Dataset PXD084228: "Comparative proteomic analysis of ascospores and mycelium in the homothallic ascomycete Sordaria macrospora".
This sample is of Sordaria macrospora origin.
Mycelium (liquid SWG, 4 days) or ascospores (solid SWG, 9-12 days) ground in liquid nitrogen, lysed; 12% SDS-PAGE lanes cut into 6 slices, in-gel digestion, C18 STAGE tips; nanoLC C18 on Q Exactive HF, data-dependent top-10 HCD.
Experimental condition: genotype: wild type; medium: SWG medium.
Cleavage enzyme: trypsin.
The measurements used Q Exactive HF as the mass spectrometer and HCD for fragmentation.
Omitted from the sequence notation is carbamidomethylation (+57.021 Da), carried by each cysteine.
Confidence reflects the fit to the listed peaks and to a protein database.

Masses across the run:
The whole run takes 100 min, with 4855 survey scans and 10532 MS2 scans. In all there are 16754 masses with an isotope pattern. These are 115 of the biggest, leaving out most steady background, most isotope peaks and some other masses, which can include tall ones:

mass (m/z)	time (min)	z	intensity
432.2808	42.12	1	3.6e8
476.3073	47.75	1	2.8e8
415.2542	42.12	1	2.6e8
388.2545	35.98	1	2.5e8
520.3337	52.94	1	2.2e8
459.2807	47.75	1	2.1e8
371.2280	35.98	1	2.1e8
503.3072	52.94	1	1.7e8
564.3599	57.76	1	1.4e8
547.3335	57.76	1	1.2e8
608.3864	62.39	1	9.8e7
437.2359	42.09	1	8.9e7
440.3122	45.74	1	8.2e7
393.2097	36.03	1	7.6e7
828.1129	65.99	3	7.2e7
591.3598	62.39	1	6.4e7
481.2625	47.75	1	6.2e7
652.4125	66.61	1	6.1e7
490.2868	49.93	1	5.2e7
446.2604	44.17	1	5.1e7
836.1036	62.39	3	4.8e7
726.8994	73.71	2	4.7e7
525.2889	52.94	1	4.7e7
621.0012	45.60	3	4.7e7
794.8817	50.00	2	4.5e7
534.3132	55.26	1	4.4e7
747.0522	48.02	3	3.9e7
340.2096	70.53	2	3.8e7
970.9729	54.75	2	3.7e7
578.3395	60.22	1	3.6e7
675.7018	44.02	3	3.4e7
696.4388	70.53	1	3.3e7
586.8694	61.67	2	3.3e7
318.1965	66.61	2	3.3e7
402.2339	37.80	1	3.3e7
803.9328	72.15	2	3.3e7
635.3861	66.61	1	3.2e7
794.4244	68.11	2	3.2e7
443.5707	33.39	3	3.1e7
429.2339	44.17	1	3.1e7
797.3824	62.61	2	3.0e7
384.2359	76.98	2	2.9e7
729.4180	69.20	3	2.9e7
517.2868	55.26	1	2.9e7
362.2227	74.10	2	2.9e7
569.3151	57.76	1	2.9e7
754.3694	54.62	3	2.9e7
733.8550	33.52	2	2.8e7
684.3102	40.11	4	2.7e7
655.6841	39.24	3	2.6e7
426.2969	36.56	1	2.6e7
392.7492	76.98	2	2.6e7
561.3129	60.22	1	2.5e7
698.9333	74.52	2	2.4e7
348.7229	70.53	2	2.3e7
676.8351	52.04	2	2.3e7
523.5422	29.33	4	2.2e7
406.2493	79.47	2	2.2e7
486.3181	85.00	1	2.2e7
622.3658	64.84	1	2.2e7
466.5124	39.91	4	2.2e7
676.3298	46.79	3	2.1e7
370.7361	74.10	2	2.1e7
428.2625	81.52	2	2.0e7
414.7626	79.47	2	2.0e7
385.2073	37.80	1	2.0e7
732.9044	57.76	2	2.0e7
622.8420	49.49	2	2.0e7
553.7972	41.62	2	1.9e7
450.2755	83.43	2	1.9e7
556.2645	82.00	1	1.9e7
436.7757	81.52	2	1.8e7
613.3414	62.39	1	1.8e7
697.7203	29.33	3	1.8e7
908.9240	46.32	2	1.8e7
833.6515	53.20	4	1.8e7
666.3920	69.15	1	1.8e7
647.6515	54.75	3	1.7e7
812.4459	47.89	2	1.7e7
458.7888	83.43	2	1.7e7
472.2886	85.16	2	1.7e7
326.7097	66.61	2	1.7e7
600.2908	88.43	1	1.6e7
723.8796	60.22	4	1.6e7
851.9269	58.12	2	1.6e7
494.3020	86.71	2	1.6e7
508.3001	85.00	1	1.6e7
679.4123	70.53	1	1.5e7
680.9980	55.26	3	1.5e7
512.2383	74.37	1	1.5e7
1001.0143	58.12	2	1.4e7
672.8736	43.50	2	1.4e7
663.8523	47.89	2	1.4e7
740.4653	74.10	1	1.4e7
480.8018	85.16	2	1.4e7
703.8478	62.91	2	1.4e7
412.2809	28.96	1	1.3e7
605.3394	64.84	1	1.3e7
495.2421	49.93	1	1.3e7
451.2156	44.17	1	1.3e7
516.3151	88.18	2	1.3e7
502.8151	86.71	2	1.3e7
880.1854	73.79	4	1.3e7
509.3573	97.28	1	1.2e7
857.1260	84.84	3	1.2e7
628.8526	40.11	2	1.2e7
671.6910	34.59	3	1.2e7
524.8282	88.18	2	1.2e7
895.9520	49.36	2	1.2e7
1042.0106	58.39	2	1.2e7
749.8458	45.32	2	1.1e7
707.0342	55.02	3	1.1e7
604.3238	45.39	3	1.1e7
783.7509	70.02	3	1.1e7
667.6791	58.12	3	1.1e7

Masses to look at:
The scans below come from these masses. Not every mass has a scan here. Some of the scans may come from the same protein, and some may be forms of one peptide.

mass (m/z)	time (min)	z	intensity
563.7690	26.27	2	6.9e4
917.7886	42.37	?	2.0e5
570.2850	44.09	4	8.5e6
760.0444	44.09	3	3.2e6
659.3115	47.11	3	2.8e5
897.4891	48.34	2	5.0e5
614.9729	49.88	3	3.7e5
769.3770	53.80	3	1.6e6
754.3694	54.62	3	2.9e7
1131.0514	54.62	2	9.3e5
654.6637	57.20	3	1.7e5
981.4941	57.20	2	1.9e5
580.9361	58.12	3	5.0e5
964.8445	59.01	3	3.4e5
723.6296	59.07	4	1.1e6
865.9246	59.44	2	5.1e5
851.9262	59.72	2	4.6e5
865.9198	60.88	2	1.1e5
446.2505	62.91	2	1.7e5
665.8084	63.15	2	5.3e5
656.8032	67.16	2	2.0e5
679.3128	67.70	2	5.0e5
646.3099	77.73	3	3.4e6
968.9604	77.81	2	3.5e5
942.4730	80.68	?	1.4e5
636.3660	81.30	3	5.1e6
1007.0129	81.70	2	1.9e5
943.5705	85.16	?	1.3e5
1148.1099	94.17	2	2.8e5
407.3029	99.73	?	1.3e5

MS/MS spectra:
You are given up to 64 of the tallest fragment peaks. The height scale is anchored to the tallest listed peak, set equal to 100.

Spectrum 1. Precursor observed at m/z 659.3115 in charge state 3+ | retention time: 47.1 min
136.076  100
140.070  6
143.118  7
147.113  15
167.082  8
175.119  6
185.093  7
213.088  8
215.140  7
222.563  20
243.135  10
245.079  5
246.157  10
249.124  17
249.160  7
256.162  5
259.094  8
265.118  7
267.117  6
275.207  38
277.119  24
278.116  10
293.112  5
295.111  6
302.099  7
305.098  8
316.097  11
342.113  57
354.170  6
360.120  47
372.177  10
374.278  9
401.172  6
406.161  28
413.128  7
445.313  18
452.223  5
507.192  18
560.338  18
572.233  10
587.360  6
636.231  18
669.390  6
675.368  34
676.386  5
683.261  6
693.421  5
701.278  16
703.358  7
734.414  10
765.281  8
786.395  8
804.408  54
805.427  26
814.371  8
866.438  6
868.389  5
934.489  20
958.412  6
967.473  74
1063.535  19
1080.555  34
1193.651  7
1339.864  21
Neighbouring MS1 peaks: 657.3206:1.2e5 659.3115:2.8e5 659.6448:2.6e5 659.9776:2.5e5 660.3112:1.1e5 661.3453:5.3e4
Leading candidate: ETM[Oxidation]FEELLYEDDAVKK
P(correct): 99%
Alternatives: none
Source protein: dynamin GTPase (SMACR_08468, A0A8S8ZH50)
Peak assignments: 136.076 -> imm(Y), 147.113 -> y1, 213.088 -> b2-18, 215.140 -> int EL-28, 243.135 -> int EL, 245.079 -> int ED, 249.124 -> int FE-28, 259.094 -> int EE, 265.118 -> int YE-28, 267.117 -> int M[Oxidation]F-28, 275.207 -> y2, 277.119 -> int FE, 293.112 -> int YE, 295.111 -> int M[Oxidation]F, 302.099 -> int DDA, 360.120 -> b3-18, 372.177 -> int EEL, 374.278 -> y3, 406.161 -> int FEE, 445.313 -> y4, 507.192 -> b4-18, 560.338 -> y5, 636.231 -> b5-18, 675.368 -> y6, 765.281 -> b6-18, 786.395 -> y7-18, 804.408 -> y7, 967.473 -> y8, 1063.535 -> y9-17, 1080.555 -> y9, 1193.651 -> y10

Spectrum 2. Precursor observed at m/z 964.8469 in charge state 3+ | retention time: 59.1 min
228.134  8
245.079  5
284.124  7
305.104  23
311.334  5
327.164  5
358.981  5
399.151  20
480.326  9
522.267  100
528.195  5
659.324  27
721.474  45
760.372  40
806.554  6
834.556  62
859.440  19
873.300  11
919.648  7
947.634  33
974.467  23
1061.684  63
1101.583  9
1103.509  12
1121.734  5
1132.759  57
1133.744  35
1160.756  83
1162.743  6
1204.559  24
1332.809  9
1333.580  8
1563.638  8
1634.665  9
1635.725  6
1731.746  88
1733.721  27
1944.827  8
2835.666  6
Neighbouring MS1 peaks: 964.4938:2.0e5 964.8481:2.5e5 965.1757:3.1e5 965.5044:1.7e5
Leading candidate: RPLILQLINVPADDETEDVTHPSYR as its M+1 isotope
P(correct): 90%
Alternatives: none
Source protein: dynamin GTPase (SMACR_08468, A0A8S8ZH50)
Peak assignments: 228.134 -> int IN, 284.124 -> int PAD, 399.151 -> int PADD, 480.326 -> b4, 522.267 -> y4, 528.195 -> int PADDE, 659.324 -> y5, 721.474 -> b6, 760.372 -> y6, 806.554 -> a7, 834.556 -> b7, 859.440 -> y7, 919.648 -> a8, 947.634 -> b8, 974.467 -> y8, 1061.684 -> b9, 1103.509 -> y9, 1132.759 -> a10, 1160.756 -> b10, 1204.559 -> y10, 1333.580 -> y11, 1563.638 -> y13, 1634.665 -> y14, 1731.746 -> y15, 1944.827 -> y17

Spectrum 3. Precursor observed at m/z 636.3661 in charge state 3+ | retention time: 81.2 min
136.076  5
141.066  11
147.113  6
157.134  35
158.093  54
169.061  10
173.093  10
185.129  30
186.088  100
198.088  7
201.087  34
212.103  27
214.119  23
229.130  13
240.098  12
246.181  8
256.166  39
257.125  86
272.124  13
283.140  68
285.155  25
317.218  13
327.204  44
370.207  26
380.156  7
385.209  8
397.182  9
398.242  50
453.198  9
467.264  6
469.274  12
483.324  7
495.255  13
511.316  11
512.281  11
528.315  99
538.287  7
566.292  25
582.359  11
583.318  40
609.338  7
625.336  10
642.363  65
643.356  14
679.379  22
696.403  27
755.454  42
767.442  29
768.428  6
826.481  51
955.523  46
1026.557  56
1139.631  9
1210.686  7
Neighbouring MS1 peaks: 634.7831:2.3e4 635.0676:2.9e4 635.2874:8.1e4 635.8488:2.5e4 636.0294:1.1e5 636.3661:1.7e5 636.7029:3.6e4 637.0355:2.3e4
Leading candidate: no reliable match

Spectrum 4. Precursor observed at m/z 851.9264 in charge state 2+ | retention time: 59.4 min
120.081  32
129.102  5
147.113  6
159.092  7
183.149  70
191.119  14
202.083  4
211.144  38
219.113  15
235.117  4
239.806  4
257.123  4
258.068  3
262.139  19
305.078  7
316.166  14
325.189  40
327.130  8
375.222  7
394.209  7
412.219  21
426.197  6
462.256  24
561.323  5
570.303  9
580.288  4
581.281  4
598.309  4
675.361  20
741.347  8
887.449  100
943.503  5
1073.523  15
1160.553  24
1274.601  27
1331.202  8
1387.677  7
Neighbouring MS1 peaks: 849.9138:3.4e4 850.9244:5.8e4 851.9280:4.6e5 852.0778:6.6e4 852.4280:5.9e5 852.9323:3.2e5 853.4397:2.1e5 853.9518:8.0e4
Leading candidate: FAPLNSWPDNVSLDK
P(correct): 99%
Alternatives: none
Source protein: Catalase-peroxidase (katG, A0A8S8ZXI8)
Peak assignments: 120.081 -> imm(F), 129.102 -> y1-18, 147.113 -> y1, 159.092 -> imm(W), 183.149 -> int PL-28, 191.119 -> a2, 202.083 -> int NS, 211.144 -> int PL, 219.113 -> b2, 262.139 -> y2, 316.166 -> b3, 325.189 -> int PLN, 327.130 -> int PDN, 375.222 -> y3, 412.219 -> int PLNS, 426.197 -> int PDNV, 462.256 -> y4, 561.323 -> y5, 675.361 -> y6, 887.449 -> y8, 1073.523 -> y9, 1160.553 -> y10, 1274.601 -> y11, 1387.677 -> y12

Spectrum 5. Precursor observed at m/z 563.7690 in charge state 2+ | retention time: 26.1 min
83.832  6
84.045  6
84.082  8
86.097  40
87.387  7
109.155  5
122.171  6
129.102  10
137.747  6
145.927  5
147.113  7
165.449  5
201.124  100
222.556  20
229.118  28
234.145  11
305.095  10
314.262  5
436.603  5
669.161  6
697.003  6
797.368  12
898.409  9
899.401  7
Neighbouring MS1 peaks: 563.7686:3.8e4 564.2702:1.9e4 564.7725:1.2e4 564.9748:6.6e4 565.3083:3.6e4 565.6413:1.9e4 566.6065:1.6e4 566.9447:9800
Leading candidate: DLTSLM[Oxidation]TDSK
P(correct): 90%
Alternatives: none
Source protein: Catalase-peroxidase (katG, A0A8S8ZXI8)
Peak assignments: 84.082 -> imm(K-17), 86.097 -> imm(L/I), 129.102 -> y1-18, 147.113 -> y1, 201.124 -> a2, 229.118 -> b2, 234.145 -> y2, 797.368 -> y7, 898.409 -> y8

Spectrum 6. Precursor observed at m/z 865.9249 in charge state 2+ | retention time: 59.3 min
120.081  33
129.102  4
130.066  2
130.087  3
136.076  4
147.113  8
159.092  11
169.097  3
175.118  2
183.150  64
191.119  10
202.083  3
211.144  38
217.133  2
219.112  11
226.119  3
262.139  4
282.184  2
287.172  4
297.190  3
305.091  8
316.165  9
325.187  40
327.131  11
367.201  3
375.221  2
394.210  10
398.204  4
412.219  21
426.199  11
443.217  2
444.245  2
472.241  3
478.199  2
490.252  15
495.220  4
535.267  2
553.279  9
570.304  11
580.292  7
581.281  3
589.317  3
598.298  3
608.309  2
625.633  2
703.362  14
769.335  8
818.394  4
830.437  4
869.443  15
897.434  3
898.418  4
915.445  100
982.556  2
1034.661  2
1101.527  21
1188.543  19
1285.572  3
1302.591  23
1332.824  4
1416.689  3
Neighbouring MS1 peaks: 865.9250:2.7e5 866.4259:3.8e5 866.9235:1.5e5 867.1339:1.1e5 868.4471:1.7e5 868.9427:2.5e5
Compared with scan 4, the neutral mass is about 28.00 Da heavier. Shared peaks include scan 4's b2, b3, y1, y2 and y3. Shifted by that mass: that scan's y4 to 490.252, y5 to 589.317, y6 to 703.362, y8 to 915.445, y9 to 1101.527.
Leading candidate: FAPLNSWPDNVS[Formyl]LDK
P(correct): 90%
Alternatives: none
Source protein: Catalase-peroxidase (katG, A0A8S8ZXI8)
Peak assignments: 120.081 -> imm(F), 129.102 -> y1-18, 130.087 -> y1-17, 147.113 -> y1, 159.092 -> imm(W), 169.097 -> int AP, 183.150 -> int PL-28, 191.119 -> a2, 202.083 -> int NS, 211.144 -> int PL, 219.112 -> b2, 262.139 -> y2, 316.165 -> b3, 325.187 -> int PLN, 327.131 -> int PDN, 375.221 -> y3, 412.219 -> int PLNS, 426.199 -> int PDNV, 472.241 -> y4-18, 490.252 -> y4, 589.317 -> y5, 598.298 -> int PLNSW, 703.362 -> y6, 818.394 -> y7, 897.434 -> y8-18, 898.418 -> y8-17, 915.445 -> y8, 1101.527 -> y9, 1188.543 -> y10, 1285.572 -> y11-17, 1302.591 -> y11

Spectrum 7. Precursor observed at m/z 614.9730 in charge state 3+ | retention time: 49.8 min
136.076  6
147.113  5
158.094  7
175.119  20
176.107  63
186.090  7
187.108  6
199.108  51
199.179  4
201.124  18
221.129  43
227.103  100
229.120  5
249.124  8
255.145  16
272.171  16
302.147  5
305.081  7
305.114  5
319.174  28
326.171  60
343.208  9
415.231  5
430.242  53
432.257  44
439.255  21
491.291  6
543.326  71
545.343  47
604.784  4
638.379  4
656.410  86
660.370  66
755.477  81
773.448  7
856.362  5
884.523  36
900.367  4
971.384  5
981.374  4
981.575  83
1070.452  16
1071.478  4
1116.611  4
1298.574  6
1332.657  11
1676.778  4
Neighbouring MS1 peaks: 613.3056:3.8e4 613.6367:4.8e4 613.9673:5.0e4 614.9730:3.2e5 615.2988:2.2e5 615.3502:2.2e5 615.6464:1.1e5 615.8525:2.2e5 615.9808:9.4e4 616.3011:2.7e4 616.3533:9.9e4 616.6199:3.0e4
Leading candidate: VDLM[Oxidation]DHGTNALDILSGR
P(correct): 90%
Alternatives: none
Source protein: dynamin GTPase (SMACR_08468, A0A8S8ZH50)
Peak assignments: 158.094 -> y1-17, 175.119 -> y1, 187.108 -> a2, 302.147 -> y3-17, 319.174 -> y3, 415.231 -> y4-17, 432.257 -> y4, 545.343 -> y5, 660.370 -> y6, 773.448 -> y7, 1070.452 -> b10, 1116.611 -> y11, 1298.574 -> b12

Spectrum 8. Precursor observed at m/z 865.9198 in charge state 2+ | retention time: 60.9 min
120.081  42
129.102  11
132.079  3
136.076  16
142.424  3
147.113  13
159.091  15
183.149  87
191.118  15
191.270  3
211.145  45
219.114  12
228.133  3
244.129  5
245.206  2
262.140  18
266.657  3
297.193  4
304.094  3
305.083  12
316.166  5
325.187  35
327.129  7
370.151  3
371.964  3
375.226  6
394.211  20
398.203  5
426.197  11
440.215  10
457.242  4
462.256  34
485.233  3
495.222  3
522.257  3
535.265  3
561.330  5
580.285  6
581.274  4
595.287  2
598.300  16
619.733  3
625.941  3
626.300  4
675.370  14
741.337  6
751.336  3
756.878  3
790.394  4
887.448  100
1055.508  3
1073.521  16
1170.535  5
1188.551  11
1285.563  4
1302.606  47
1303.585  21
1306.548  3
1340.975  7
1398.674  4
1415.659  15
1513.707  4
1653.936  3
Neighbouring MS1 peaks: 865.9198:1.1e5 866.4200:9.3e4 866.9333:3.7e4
Same precursor as scan 6, but 2 min later. A modification may sit on another residue here, which would move the fragments between the two sites. The peaks in common include that scan's b2, b3, y1, y2, y3, y10 and y11.
Leading candidate: FAPLNS[Formyl]WPDNVSLDK
P(correct): 90%
Alternatives: none
Source protein: Catalase-peroxidase (katG, A0A8S8ZXI8)
Peak assignments: 120.081 -> imm(F), 129.102 -> y1-18, 147.113 -> y1, 159.091 -> imm(W), 183.149 -> int PL-28, 191.118 -> a2, 211.145 -> int PL, 219.114 -> b2, 228.133 -> int LN, 244.129 -> y2-18, 262.140 -> y2, 316.166 -> b3, 325.187 -> int PLN, 327.129 -> int PDN, 375.226 -> y3, 426.197 -> int PDNV, 440.215 -> int PLNS[Formyl], 462.256 -> y4, 561.330 -> y5, 626.300 -> int PLNS[Formyl]W, 675.370 -> y6, 756.878 -> y13(2+), 790.394 -> y7, 887.448 -> y8, 1055.508 -> y9-18, 1073.521 -> y9, 1170.535 -> b10, 1188.551 -> y10, 1285.563 -> y11-17, 1302.606 -> y11, 1398.674 -> y12-17, 1415.659 -> y12

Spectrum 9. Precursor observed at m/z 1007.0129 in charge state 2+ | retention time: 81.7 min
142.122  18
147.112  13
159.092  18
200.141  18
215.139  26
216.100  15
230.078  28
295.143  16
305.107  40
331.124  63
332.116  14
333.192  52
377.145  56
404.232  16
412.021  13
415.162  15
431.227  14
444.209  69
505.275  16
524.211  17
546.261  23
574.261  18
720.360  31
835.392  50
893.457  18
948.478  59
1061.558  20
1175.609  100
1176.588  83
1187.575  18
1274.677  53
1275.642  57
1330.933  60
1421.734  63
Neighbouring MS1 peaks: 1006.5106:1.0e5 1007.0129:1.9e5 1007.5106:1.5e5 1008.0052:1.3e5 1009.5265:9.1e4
Leading candidate: LTNDFFVNLLDTNTAWK as its M+1 isotope
P(correct): 90%
Alternatives: none
Source protein: Catalase-peroxidase (katG, A0A8S8ZXI8)
Peak assignments: 147.112 -> y1, 159.092 -> imm(W), 215.139 -> b2, 216.100 -> int TN, 230.078 -> int ND, 295.143 -> int FF, 331.124 -> int TND, 333.192 -> y2, 377.145 -> int NDF, 404.232 -> y3, 444.209 -> b4, 505.275 -> y4, 524.211 -> int NDFF, 574.261 -> b5-17, 720.360 -> y6, 835.392 -> y7, 948.478 -> y8, 1061.558 -> y9, 1175.609 -> y10, 1274.677 -> y11, 1275.642 -> b11-17, 1421.734 -> y12

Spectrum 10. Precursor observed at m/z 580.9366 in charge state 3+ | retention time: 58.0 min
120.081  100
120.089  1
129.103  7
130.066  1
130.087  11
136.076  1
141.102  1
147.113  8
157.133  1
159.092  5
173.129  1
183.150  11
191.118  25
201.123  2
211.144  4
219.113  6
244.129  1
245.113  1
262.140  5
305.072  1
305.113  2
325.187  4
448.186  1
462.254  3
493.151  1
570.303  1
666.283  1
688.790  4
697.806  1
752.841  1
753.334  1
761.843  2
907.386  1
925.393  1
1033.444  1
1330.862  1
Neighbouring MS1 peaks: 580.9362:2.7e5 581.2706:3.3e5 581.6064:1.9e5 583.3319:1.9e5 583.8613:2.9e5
Leading candidate: FAPLNSWPDNVSLDK with a calcium ion in place of two protons (+37.947 Da); the site is not settled
P(correct): 40%
Alternatives: none
Source protein: Catalase-peroxidase (katG, A0A8S8ZXI8), if the peptide is right
Peak assignments: 120.081 -> imm(F), 129.103 -> y1-18, 130.087 -> y1-17, 147.113 -> y1, 159.092 -> imm(W), 173.129 -> int SL-28, 183.150 -> int PL-28, 191.118 -> a2, 201.123 -> int SL, 211.144 -> int PL, 219.113 -> b2, 244.129 -> y2-18, 245.113 -> y2-17, 262.140 -> y2, 325.187 -> int PLN, 462.254 -> y4, 752.841 -> y13-18(2+), 753.334 -> y13-17(2+), 761.843 -> y13(2+), 907.386 -> y8-18, 925.393 -> y8

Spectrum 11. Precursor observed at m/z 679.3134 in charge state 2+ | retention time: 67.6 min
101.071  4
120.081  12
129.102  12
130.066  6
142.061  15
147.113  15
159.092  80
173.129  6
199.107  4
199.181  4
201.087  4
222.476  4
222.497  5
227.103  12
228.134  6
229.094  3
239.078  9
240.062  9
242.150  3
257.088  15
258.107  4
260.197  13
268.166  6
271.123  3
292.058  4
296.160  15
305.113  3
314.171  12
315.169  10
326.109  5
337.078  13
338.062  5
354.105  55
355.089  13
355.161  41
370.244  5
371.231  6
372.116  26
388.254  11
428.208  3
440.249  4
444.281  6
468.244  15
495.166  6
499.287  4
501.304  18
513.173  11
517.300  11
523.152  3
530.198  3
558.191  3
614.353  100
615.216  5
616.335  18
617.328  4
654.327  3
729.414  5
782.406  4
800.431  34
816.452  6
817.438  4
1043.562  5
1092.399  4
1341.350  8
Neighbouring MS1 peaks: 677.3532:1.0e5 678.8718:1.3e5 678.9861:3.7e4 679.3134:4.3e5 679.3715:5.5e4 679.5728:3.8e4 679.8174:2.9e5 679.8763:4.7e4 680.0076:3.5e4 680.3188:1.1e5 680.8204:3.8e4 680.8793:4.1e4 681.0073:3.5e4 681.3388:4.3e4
Leading candidate: [Formyl]-NNDWWPEQLK
P(correct): 85%
Alternatives: none
Source protein: Catalase-peroxidase (katG, A0A8S8ZXI8)
Peak assignments: 101.071 -> imm(Q), 129.102 -> y1-18, 147.113 -> y1, 159.092 -> imm(W), 199.107 -> int PE-28, 227.103 -> int PE, 229.094 -> a2, 239.078 -> b2-18, 240.062 -> b2-17, 242.150 -> int QL, 257.088 -> b2, 258.107 -> int EQ, 260.197 -> y2, 354.105 -> b3-18, 355.089 -> b3-17, 355.161 -> int PEQ, 370.244 -> y3-18, 371.231 -> y3-17, 372.116 -> b3, 388.254 -> y3, 468.244 -> int PEQL, 499.287 -> y4-18, 517.300 -> y4, 530.198 -> a4, 558.191 -> b4, 614.353 -> y5, 800.431 -> y6

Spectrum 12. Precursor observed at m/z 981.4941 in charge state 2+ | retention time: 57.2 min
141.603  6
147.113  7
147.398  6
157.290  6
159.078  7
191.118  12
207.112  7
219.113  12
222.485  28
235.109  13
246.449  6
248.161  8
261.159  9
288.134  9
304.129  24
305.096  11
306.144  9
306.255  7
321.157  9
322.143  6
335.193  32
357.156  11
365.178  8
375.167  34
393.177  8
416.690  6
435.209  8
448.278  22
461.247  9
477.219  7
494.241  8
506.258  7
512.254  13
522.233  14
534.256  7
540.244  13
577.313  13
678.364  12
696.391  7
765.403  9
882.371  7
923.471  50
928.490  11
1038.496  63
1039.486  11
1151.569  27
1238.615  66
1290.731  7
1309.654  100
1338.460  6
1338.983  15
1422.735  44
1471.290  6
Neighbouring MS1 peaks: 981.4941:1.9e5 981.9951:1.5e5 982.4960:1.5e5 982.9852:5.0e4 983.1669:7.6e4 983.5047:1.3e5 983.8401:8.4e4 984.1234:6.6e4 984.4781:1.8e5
Leading candidate: FASSFIASIDGTSTEISTK
P(correct): 99%
Alternatives: none
Source protein: dynamin GTPase (SMACR_08468, A0A8S8ZH50)
Peak assignments: 147.113 -> y1, 159.078 -> int AS, 191.118 -> a2, 207.112 -> int SF-28, 219.113 -> b2, 235.109 -> int SF, 248.161 -> y2, 261.159 -> int FI, 288.134 -> b3-18, 304.129 -> int SSF-18, 306.144 -> b3, 322.143 -> int SSF, 335.193 -> y3, 375.167 -> b4-18, 393.177 -> b4, 448.278 -> y4, 512.254 -> a5, 522.233 -> b5-18, 540.244 -> b5, 577.313 -> y5, 678.364 -> y6, 765.403 -> y7, 923.471 -> y9, 1038.496 -> y10, 1151.569 -> y11, 1238.615 -> y12, 1309.654 -> y13, 1422.735 -> y14

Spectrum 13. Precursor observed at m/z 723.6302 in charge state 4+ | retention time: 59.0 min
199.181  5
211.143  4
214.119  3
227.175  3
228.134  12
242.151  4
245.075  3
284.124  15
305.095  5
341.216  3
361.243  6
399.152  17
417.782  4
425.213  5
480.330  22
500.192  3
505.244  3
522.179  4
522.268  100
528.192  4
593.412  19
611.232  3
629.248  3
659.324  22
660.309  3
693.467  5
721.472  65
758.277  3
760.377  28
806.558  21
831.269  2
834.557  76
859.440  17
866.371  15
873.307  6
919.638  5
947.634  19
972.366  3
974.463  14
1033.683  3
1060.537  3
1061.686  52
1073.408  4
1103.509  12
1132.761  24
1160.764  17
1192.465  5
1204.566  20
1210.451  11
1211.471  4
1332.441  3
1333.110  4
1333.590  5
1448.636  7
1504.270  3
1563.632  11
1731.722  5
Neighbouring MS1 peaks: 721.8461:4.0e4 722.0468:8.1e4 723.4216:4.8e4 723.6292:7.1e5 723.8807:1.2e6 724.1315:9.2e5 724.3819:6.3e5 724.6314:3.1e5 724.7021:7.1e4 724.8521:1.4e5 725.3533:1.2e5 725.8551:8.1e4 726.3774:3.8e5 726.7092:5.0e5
Leading candidate: RPLILQLINVPADDETEDVTHPSYR
P(correct): 99%
Alternatives: none
Source protein: dynamin GTPase (SMACR_08468, A0A8S8ZH50)
Peak assignments: 199.181 -> int LI-28, 211.143 -> int PL, 214.119 -> int NV, 227.175 -> int LI, 228.134 -> int IN, 242.151 -> int LQ, 245.075 -> int DE, 284.124 -> int PAD, 341.216 -> int LIN, 361.243 -> b6(2+), 399.152 -> int PADD, 417.782 -> b7(2+), 425.213 -> y3, 480.330 -> b4, 505.244 -> y4-17, 522.268 -> y4, 528.192 -> int PADDE, 593.412 -> b5, 659.324 -> y5, 721.472 -> b6, 760.377 -> y6, 806.558 -> a7, 834.557 -> b7, 859.440 -> y7, 866.371 -> y15(2+), 919.638 -> a8, 947.634 -> b8, 974.463 -> y8, 1033.683 -> a9, 1061.686 -> b9, 1103.509 -> y9, 1132.761 -> a10, 1160.764 -> b10, 1204.566 -> y10, 1333.590 -> y11, 1448.636 -> y12, 1563.632 -> y13, 1731.722 -> y15

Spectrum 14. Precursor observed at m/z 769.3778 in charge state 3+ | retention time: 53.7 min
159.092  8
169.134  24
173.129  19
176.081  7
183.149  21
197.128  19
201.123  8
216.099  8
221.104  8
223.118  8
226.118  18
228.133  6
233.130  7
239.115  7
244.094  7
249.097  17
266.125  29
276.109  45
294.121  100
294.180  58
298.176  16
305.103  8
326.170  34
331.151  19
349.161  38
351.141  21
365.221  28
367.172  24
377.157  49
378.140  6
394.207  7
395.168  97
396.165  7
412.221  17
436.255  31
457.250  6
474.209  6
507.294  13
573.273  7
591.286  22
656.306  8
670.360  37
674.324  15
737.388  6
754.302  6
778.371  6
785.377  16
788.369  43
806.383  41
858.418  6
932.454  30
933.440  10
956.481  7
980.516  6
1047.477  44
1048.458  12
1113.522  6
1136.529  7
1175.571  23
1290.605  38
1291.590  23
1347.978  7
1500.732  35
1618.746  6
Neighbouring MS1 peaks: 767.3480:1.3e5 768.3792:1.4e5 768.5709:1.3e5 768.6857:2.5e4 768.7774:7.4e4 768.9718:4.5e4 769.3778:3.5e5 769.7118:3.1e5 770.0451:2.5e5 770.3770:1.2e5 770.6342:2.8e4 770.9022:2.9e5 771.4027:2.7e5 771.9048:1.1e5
Leading candidate: [Formyl]-QHTPVTNPLDKDFDYAAAFK
P(correct): 90%
Alternatives: none
Source protein: Catalase-peroxidase (katG, A0A8S8ZXI8)
Peak assignments: 169.134 -> int PV-28, 173.129 -> int VT-28, 197.128 -> int PV, 201.123 -> int VT, 216.099 -> int TN, 221.104 -> int HT-18, 239.115 -> int HT, 266.125 -> a2, 276.109 -> b2-18, 294.121 -> b2, 294.180 -> y2, 298.176 -> int TPV, 326.170 -> int PLD, 365.221 -> y3, 367.172 -> a3, 377.157 -> b3-18, 378.140 -> b3-17, 395.168 -> b3, 412.221 -> int PVTN, 436.255 -> y4, 474.209 -> b4-18, 507.294 -> y5, 573.273 -> b5-18, 591.286 -> b5, 670.360 -> y6, 674.324 -> b6-18, 785.377 -> y7, 788.369 -> b7-18, 806.383 -> b7, 858.418 -> y15(2+), 932.454 -> y8, 956.481 -> y17(2+), 1047.477 -> y9, 1113.522 -> b10-18, 1175.571 -> y10, 1290.605 -> y11, 1500.732 -> y13, 1618.746 -> b14-18

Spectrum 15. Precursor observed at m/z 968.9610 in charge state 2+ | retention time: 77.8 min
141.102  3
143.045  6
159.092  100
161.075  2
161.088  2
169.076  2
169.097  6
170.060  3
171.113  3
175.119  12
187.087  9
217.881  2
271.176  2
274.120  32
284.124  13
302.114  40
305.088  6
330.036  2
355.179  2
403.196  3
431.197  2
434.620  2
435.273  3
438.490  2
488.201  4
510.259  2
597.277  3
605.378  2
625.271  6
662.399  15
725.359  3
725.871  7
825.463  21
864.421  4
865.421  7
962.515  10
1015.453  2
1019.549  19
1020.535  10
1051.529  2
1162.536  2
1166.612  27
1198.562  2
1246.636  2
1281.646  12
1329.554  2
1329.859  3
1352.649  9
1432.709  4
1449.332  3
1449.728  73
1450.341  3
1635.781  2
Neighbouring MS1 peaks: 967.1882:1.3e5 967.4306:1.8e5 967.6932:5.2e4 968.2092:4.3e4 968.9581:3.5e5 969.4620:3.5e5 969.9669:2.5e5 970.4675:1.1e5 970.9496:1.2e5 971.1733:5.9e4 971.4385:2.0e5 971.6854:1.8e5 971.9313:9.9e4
Leading candidate: DWWPADFGHYGGLFIR
P(correct): 98%
Alternatives: none
Source protein: Catalase-peroxidase (katG, A0A8S8ZXI8)
Peak assignments: 141.102 -> int PA-28, 159.092 -> imm(W), 169.097 -> int PA, 171.113 -> int GL, 175.119 -> y1, 271.176 -> y2-17, 274.120 -> a2, 284.124 -> int PAD, 302.114 -> b2, 355.179 -> int WPA, 435.273 -> y3, 488.201 -> b3, 605.378 -> y5, 625.271 -> int PADFGH, 662.399 -> y6, 725.359 -> y13(2+), 825.463 -> y7, 962.515 -> y8, 1019.549 -> y9, 1166.612 -> y10, 1281.646 -> y11, 1432.709 -> y13-17, 1449.728 -> y13, 1635.781 -> y14

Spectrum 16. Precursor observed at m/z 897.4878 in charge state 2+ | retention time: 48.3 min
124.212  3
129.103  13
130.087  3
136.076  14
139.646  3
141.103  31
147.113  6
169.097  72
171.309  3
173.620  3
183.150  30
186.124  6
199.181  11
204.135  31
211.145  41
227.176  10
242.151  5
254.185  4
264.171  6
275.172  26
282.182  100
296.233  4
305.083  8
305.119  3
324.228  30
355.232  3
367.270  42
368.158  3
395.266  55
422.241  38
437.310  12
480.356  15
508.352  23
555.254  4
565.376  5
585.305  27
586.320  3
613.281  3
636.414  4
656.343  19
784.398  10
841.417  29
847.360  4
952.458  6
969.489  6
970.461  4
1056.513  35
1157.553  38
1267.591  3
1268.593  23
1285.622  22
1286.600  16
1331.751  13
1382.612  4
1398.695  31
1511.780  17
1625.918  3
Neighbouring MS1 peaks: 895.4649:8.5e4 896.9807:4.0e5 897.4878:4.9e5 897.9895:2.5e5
Leading candidate: unassigned

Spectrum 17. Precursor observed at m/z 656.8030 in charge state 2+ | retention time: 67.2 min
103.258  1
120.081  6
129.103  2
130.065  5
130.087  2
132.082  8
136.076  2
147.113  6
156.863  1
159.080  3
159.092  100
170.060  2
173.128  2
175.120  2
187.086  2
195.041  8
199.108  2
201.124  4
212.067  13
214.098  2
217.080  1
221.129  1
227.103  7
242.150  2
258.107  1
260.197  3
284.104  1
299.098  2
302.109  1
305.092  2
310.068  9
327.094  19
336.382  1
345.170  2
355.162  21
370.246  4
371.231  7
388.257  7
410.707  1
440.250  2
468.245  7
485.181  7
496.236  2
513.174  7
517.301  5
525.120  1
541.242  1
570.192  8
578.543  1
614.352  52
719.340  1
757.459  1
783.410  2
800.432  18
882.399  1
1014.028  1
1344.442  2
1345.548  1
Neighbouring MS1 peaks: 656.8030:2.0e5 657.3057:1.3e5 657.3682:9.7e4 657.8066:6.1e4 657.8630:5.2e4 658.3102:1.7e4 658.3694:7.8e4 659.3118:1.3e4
Leading candidate: N[Ammonia-loss]NDWWPEQLK
P(correct): 35%
Alternatives: NN[Ammonia-loss]DWWPEQLK, probability 35%
Localization is not certain.
Source protein: Catalase-peroxidase (katG, A0A8S8ZXI8), if the peptide is right
Peak assignments (first sequence): 129.103 -> y1-18, 130.087 -> y1-17, 147.113 -> y1, 159.092 -> imm(W), 195.041 -> b2-17, 199.108 -> int PE-28, 212.067 -> b2, 227.103 -> int PE, 242.150 -> int QL, 258.107 -> int EQ, 260.197 -> y2, 299.098 -> a3, 310.068 -> b3-17, 327.094 -> b3, 355.162 -> int PEQ, 370.246 -> y3-18, 371.231 -> y3-17, 388.257 -> y3, 468.245 -> int PEQL, 485.181 -> a4, 513.174 -> b4, 517.301 -> y4, 541.242 -> int WPEQ, 614.352 -> y5, 783.410 -> y6-17, 800.432 -> y6

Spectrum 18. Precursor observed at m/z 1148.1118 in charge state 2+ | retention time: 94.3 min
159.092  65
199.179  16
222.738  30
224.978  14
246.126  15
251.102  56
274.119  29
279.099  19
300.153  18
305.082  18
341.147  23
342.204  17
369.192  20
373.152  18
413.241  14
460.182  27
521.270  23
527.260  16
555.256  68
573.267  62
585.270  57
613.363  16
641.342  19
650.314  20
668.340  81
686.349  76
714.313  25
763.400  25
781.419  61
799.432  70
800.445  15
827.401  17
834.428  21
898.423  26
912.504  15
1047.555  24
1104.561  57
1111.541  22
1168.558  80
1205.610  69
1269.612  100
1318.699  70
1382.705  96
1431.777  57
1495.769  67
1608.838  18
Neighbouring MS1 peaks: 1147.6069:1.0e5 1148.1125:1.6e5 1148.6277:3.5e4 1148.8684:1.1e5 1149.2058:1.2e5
Leading candidate: ISWADLLLLTGNVALESM[Oxidation]GFK as its M+1 isotope
P(correct): 99%
Alternatives: none
Source protein: Catalase-peroxidase (katG, A0A8S8ZXI8)
Peak assignments: 159.092 -> imm(W), 274.119 -> int SW, 300.153 -> int ADL, 342.204 -> int DLL, 369.192 -> b3-18, 373.152 -> int WAD, 413.241 -> int ADLL, 460.182 -> int SWAD, 521.270 -> y5-64, 555.256 -> b5-18, 573.267 -> b5, 585.270 -> y5, 650.314 -> y6-64, 668.340 -> b6-18, 686.349 -> b6, 714.313 -> y6, 763.400 -> y7-64, 781.419 -> b7-18, 799.432 -> b7, 827.401 -> y7, 834.428 -> y8-64, 898.423 -> y8, 912.504 -> b8, 1047.555 -> y19(2+), 1104.561 -> y11-64, 1111.541 -> y10, 1168.558 -> y11, 1205.610 -> y12-64, 1269.612 -> y12, 1318.699 -> y13-64, 1382.705 -> y13, 1431.777 -> y14-64, 1495.769 -> y14, 1608.838 -> y15

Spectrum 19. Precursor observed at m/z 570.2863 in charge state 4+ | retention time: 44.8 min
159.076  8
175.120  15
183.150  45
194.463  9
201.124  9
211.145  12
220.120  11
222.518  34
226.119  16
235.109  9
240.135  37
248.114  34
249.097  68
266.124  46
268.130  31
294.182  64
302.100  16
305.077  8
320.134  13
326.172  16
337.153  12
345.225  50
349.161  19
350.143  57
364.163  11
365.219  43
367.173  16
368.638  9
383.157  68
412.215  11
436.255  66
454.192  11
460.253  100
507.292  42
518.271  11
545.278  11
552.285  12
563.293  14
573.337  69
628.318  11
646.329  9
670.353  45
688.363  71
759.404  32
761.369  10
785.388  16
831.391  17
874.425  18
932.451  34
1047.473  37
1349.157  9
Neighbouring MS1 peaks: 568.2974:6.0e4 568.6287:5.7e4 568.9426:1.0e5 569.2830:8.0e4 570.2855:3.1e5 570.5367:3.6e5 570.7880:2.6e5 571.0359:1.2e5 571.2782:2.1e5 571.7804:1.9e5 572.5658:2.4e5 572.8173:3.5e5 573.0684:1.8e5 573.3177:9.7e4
Against scan 14, the neutral mass is about 28.00 Da lighter. The peaks in common include that scan's y2, y3, y4, y5, y6, y7, y8 and y9. Shifted by that mass: scan 14's b2 to 266.124, b3 to 367.173, b5 to 563.293.
Leading candidate: QHTPVTNPLDKDFDYAAAFK
P(correct): 99%
Alternatives: none
Source protein: Catalase-peroxidase (katG, A0A8S8ZXI8)
Peak assignments: 183.150 -> int PL-28, 201.124 -> int VT, 211.145 -> int PL, 235.109 -> int YA, 248.114 -> b2-18, 249.097 -> b2-17, 266.124 -> b2, 294.182 -> y2, 326.172 -> int PLD, 349.161 -> b3-18, 350.143 -> b3-17, 365.219 -> y3, 367.173 -> b3, 436.255 -> y4, 507.292 -> y5, 545.278 -> b5-18, 552.285 -> b10(2+), 563.293 -> b5, 646.329 -> b6-18, 670.353 -> y6, 785.388 -> y7, 932.451 -> y8, 1047.473 -> y9

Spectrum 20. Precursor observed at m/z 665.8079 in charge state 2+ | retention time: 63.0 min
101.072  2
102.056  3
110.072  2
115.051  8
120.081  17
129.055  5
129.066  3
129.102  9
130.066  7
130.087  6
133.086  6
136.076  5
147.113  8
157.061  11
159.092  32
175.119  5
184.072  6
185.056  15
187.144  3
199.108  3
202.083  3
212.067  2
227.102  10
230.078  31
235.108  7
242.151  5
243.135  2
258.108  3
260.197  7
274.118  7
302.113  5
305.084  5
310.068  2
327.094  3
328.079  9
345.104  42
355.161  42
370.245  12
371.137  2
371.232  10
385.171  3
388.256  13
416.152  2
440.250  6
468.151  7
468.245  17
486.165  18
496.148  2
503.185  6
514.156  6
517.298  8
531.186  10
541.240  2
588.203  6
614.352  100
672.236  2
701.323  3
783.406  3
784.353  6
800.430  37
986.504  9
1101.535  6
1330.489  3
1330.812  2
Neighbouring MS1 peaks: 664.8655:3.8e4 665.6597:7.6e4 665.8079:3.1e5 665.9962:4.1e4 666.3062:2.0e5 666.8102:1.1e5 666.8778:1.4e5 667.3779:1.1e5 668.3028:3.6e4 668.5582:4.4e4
Relative to scan 11, the neutral mass is about 27.01 Da lighter. Shared peaks include that scan's y1, y2, y3, y4, y5 and y6. Moved by the same mass: that scan's b2 to 230.078, b3 to 345.104, b4 to 531.186.
Leading candidate: NN[Deamidated]DWWPEQLK
P(correct): 75%
Alternatives: N[Deamidated]NDWWPEQLK, probability 25%
Localization is not certain.
Source protein: Catalase-peroxidase (katG, A0A8S8ZXI8)
Peak assignments (first sequence): 101.072 -> imm(Q), 102.056 -> imm(E), 129.102 -> y1-18, 130.087 -> y1-17, 147.113 -> y1, 159.092 -> imm(W), 199.108 -> int PE-28, 202.083 -> a2, 212.067 -> b2-18, 227.102 -> int PE, 230.078 -> b2, 242.151 -> int QL, 258.108 -> int EQ, 260.197 -> y2, 274.118 -> int DW-28, 302.113 -> int DW, 327.094 -> b3-18, 328.079 -> b3-17, 345.104 -> b3, 355.161 -> int PEQ, 370.245 -> y3-18, 371.232 -> y3-17, 388.256 -> y3, 468.245 -> int PEQL, 514.156 -> b4-17, 517.298 -> y4, 531.186 -> b4, 541.240 -> int WPEQ, 614.352 -> y5, 783.406 -> y6-17, 800.430 -> y6, 986.504 -> y7, 1101.535 -> y8

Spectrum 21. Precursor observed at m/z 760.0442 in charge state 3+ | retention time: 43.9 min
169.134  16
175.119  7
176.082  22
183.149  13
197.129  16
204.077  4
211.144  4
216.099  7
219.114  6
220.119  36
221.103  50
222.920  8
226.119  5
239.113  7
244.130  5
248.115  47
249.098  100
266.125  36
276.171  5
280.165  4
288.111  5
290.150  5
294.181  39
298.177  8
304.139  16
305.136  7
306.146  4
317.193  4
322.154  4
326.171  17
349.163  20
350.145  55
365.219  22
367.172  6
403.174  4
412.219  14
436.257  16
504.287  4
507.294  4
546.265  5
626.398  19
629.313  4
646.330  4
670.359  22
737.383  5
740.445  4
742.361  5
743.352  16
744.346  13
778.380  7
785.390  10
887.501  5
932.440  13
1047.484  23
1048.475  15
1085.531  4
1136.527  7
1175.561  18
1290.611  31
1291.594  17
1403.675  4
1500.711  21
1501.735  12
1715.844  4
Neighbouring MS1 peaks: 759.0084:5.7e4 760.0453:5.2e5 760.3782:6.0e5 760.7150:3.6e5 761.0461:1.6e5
Same neutral mass as scan 19, at another charge. Recurring here: that scan's y2, y3, y4, y5, y6, y7, y8 and y9.
Leading candidate: QHTPVTNPLDKDFDYAAAFK
P(correct): 99%
Alternatives: none
Source protein: Catalase-peroxidase (katG, A0A8S8ZXI8)
Peak assignments: 169.134 -> int PV-28, 183.149 -> int PL-28, 197.129 -> int PV, 211.144 -> int PL, 216.099 -> int TN, 219.114 -> int AF, 221.103 -> int HT-18, 239.113 -> int HT, 244.130 -> int DK, 248.115 -> b2-18, 249.098 -> b2-17, 266.125 -> b2, 276.171 -> y2-18, 280.165 -> int TPV-18, 290.150 -> int AAF, 294.181 -> y2, 298.177 -> int TPV, 306.146 -> int YAA, 326.171 -> int PLD, 349.163 -> b3-18, 350.145 -> b3-17, 365.219 -> y3, 367.172 -> b3, 412.219 -> int PVTN, 436.257 -> y4, 507.294 -> y5, 546.265 -> b5-17, 646.330 -> b6-18, 670.359 -> y6, 742.361 -> y13-17(2+), 778.380 -> b7, 785.390 -> y7, 932.440 -> y8, 1047.484 -> y9, 1085.531 -> b10-18, 1175.561 -> y10, 1290.611 -> y11, 1403.675 -> y12, 1500.711 -> y13, 1715.844 -> y15

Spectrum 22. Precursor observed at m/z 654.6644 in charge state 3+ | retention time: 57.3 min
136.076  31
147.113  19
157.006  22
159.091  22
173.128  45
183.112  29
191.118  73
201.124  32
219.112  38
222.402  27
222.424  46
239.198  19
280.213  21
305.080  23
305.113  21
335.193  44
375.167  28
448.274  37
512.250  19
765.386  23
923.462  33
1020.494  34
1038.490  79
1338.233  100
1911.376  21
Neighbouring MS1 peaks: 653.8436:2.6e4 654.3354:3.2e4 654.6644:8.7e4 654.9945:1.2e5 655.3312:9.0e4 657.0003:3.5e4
The same neutral mass as scan 12, in a different charge state and at about the same time. Recurring here: scan 12's b2, y1, y3, y4, y7, y9 and y10.
Leading candidate: FASSFIASIDGTSTEISTK
P(correct): 90%
Alternatives: none
Source protein: dynamin GTPase (SMACR_08468, A0A8S8ZH50)
Peak assignments: 147.113 -> y1, 173.128 -> int SI-28, 183.112 -> int SI-18, 191.118 -> a2, 201.124 -> int SI, 219.112 -> b2, 335.193 -> y3, 375.167 -> b4-18, 448.274 -> y4, 765.386 -> y7, 923.462 -> y9, 1020.494 -> y10-18, 1038.490 -> y10

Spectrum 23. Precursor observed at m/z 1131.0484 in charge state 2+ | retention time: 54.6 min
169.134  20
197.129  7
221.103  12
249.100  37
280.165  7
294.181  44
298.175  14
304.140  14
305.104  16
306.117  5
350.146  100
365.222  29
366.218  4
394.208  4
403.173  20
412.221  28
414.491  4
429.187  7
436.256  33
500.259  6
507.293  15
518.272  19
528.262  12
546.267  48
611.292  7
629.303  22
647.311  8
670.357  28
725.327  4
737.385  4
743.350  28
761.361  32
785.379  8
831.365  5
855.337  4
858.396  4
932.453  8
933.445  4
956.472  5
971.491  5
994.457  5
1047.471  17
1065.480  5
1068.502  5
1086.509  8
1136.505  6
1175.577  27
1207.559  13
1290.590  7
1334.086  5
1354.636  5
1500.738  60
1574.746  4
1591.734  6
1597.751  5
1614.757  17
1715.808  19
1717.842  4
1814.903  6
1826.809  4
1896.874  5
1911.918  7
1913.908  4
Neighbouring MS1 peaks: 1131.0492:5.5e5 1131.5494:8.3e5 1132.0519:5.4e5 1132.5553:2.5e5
Against scan 21, the neutral mass is about 17.03 Da lighter. The peaks in common include that scan's y6, y7, y8, y9, y10, y11, y13 and y15. Moved by the same mass: that scan's b2 to 249.100, b3 to 350.146, b7 to 761.361.
Leading candidate: [Gln->pyro-Glu]-QHTPVTNPLDKDFDYAAAFK
P(correct): 99%
Alternatives: none
Source protein: Catalase-peroxidase (katG, A0A8S8ZXI8)
Peak assignments: 169.134 -> int PV-28, 197.129 -> int PV, 221.103 -> a2, 249.100 -> b2, 280.165 -> int TPV-18, 294.181 -> y2, 298.175 -> int TPV, 350.146 -> b3, 365.222 -> y3, 412.221 -> int PVTN, 429.187 -> b4-18, 436.256 -> y4, 507.293 -> y5, 518.272 -> a5, 528.262 -> b5-18, 546.267 -> b5, 629.303 -> b6-18, 647.311 -> b6, 670.357 -> y6, 743.350 -> b7-18, 761.361 -> b7, 785.379 -> y7, 858.396 -> b8, 932.453 -> y8, 956.472 -> y17(2+), 971.491 -> b9, 1047.471 -> y9, 1068.502 -> b10-18, 1086.509 -> b10, 1175.577 -> y10, 1290.590 -> y11, 1500.738 -> y13, 1591.734 -> b14, 1597.751 -> y14-17, 1614.757 -> y14, 1715.808 -> y15, 1814.903 -> y16, 1896.874 -> b17, 1911.918 -> y17

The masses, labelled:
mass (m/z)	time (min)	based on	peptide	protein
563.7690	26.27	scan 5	DLTSLM[Oxidation]TDSK	katG
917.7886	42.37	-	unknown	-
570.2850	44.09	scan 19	QHTPVTNPLDKDFDYAAAFK	katG
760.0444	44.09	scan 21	QHTPVTNPLDKDFDYAAAFK	katG
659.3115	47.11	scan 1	ETM[Oxidation]FEELLYEDDAVKK	dynamin GTPase (A0A8S8ZH50)
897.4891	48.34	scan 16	unknown	-
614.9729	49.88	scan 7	VDLM[Oxidation]DHGTNALDILSGR	dynamin GTPase (A0A8S8ZH50)
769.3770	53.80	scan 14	[Formyl]-QHTPVTNPLDKDFDYAAAFK	katG
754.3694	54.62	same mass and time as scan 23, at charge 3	[Gln->pyro-Glu]-QHTPVTNPLDKDFDYAAAFK	katG
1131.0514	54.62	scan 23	[Gln->pyro-Glu]-QHTPVTNPLDKDFDYAAAFK	katG
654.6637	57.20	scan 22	FASSFIASIDGTSTEISTK	dynamin GTPase (A0A8S8ZH50)
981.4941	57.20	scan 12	FASSFIASIDGTSTEISTK	dynamin GTPase (A0A8S8ZH50)
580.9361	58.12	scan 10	FAPLNSWPDNVSLDK with a calcium ion in place of two protons (+37.947 Da); the site is not settled (only a guess)	katG, if the peptide is right
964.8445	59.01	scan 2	RPLILQLINVPADDETEDVTHPSYR as its M+1 isotope	dynamin GTPase (A0A8S8ZH50)
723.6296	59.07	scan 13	RPLILQLINVPADDETEDVTHPSYR	dynamin GTPase (A0A8S8ZH50)
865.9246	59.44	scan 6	FAPLNSWPDNVS[Formyl]LDK	katG
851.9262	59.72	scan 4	FAPLNSWPDNVSLDK	katG
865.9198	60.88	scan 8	FAPLNS[Formyl]WPDNVSLDK	katG
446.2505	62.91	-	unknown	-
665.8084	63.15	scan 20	NN[Deamidated]DWWPEQLK (site uncertain)	katG
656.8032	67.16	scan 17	N[Ammonia-loss]NDWWPEQLK (only a guess)	katG, if the peptide is right
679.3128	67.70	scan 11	[Formyl]-NNDWWPEQLK	katG
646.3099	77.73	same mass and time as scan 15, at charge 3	DWWPADFGHYGGLFIR	katG
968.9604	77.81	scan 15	DWWPADFGHYGGLFIR	katG
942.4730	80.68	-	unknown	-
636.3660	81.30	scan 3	unknown	-
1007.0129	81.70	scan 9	LTNDFFVNLLDTNTAWK as its M+1 isotope	katG
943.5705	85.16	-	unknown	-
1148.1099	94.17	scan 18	ISWADLLLLTGNVALESM[Oxidation]GFK as its M+1 isotope	katG
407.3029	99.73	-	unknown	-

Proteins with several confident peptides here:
- Scans 1, 2, 7, 12, 13 and 22: 4 peptides of dynamin GTPase (SMACR_08468, A0A8S8ZH50). These scans cover residues 66-90, 227-243, 356-374 and 764-779 of its 802 residues.
- Scans 4, 5, 6, 8, 9, 11, 14, 15, 18, 19, 20, 21 and 23: 7 peptides of Catalase-peroxidase (katG, A0A8S8ZXI8). These scans cover residues 18-27, 33-52, 62-87, 112-126, 142-162 and 617-633 of its 716 residues. Scans 10 and 17 may belong here too.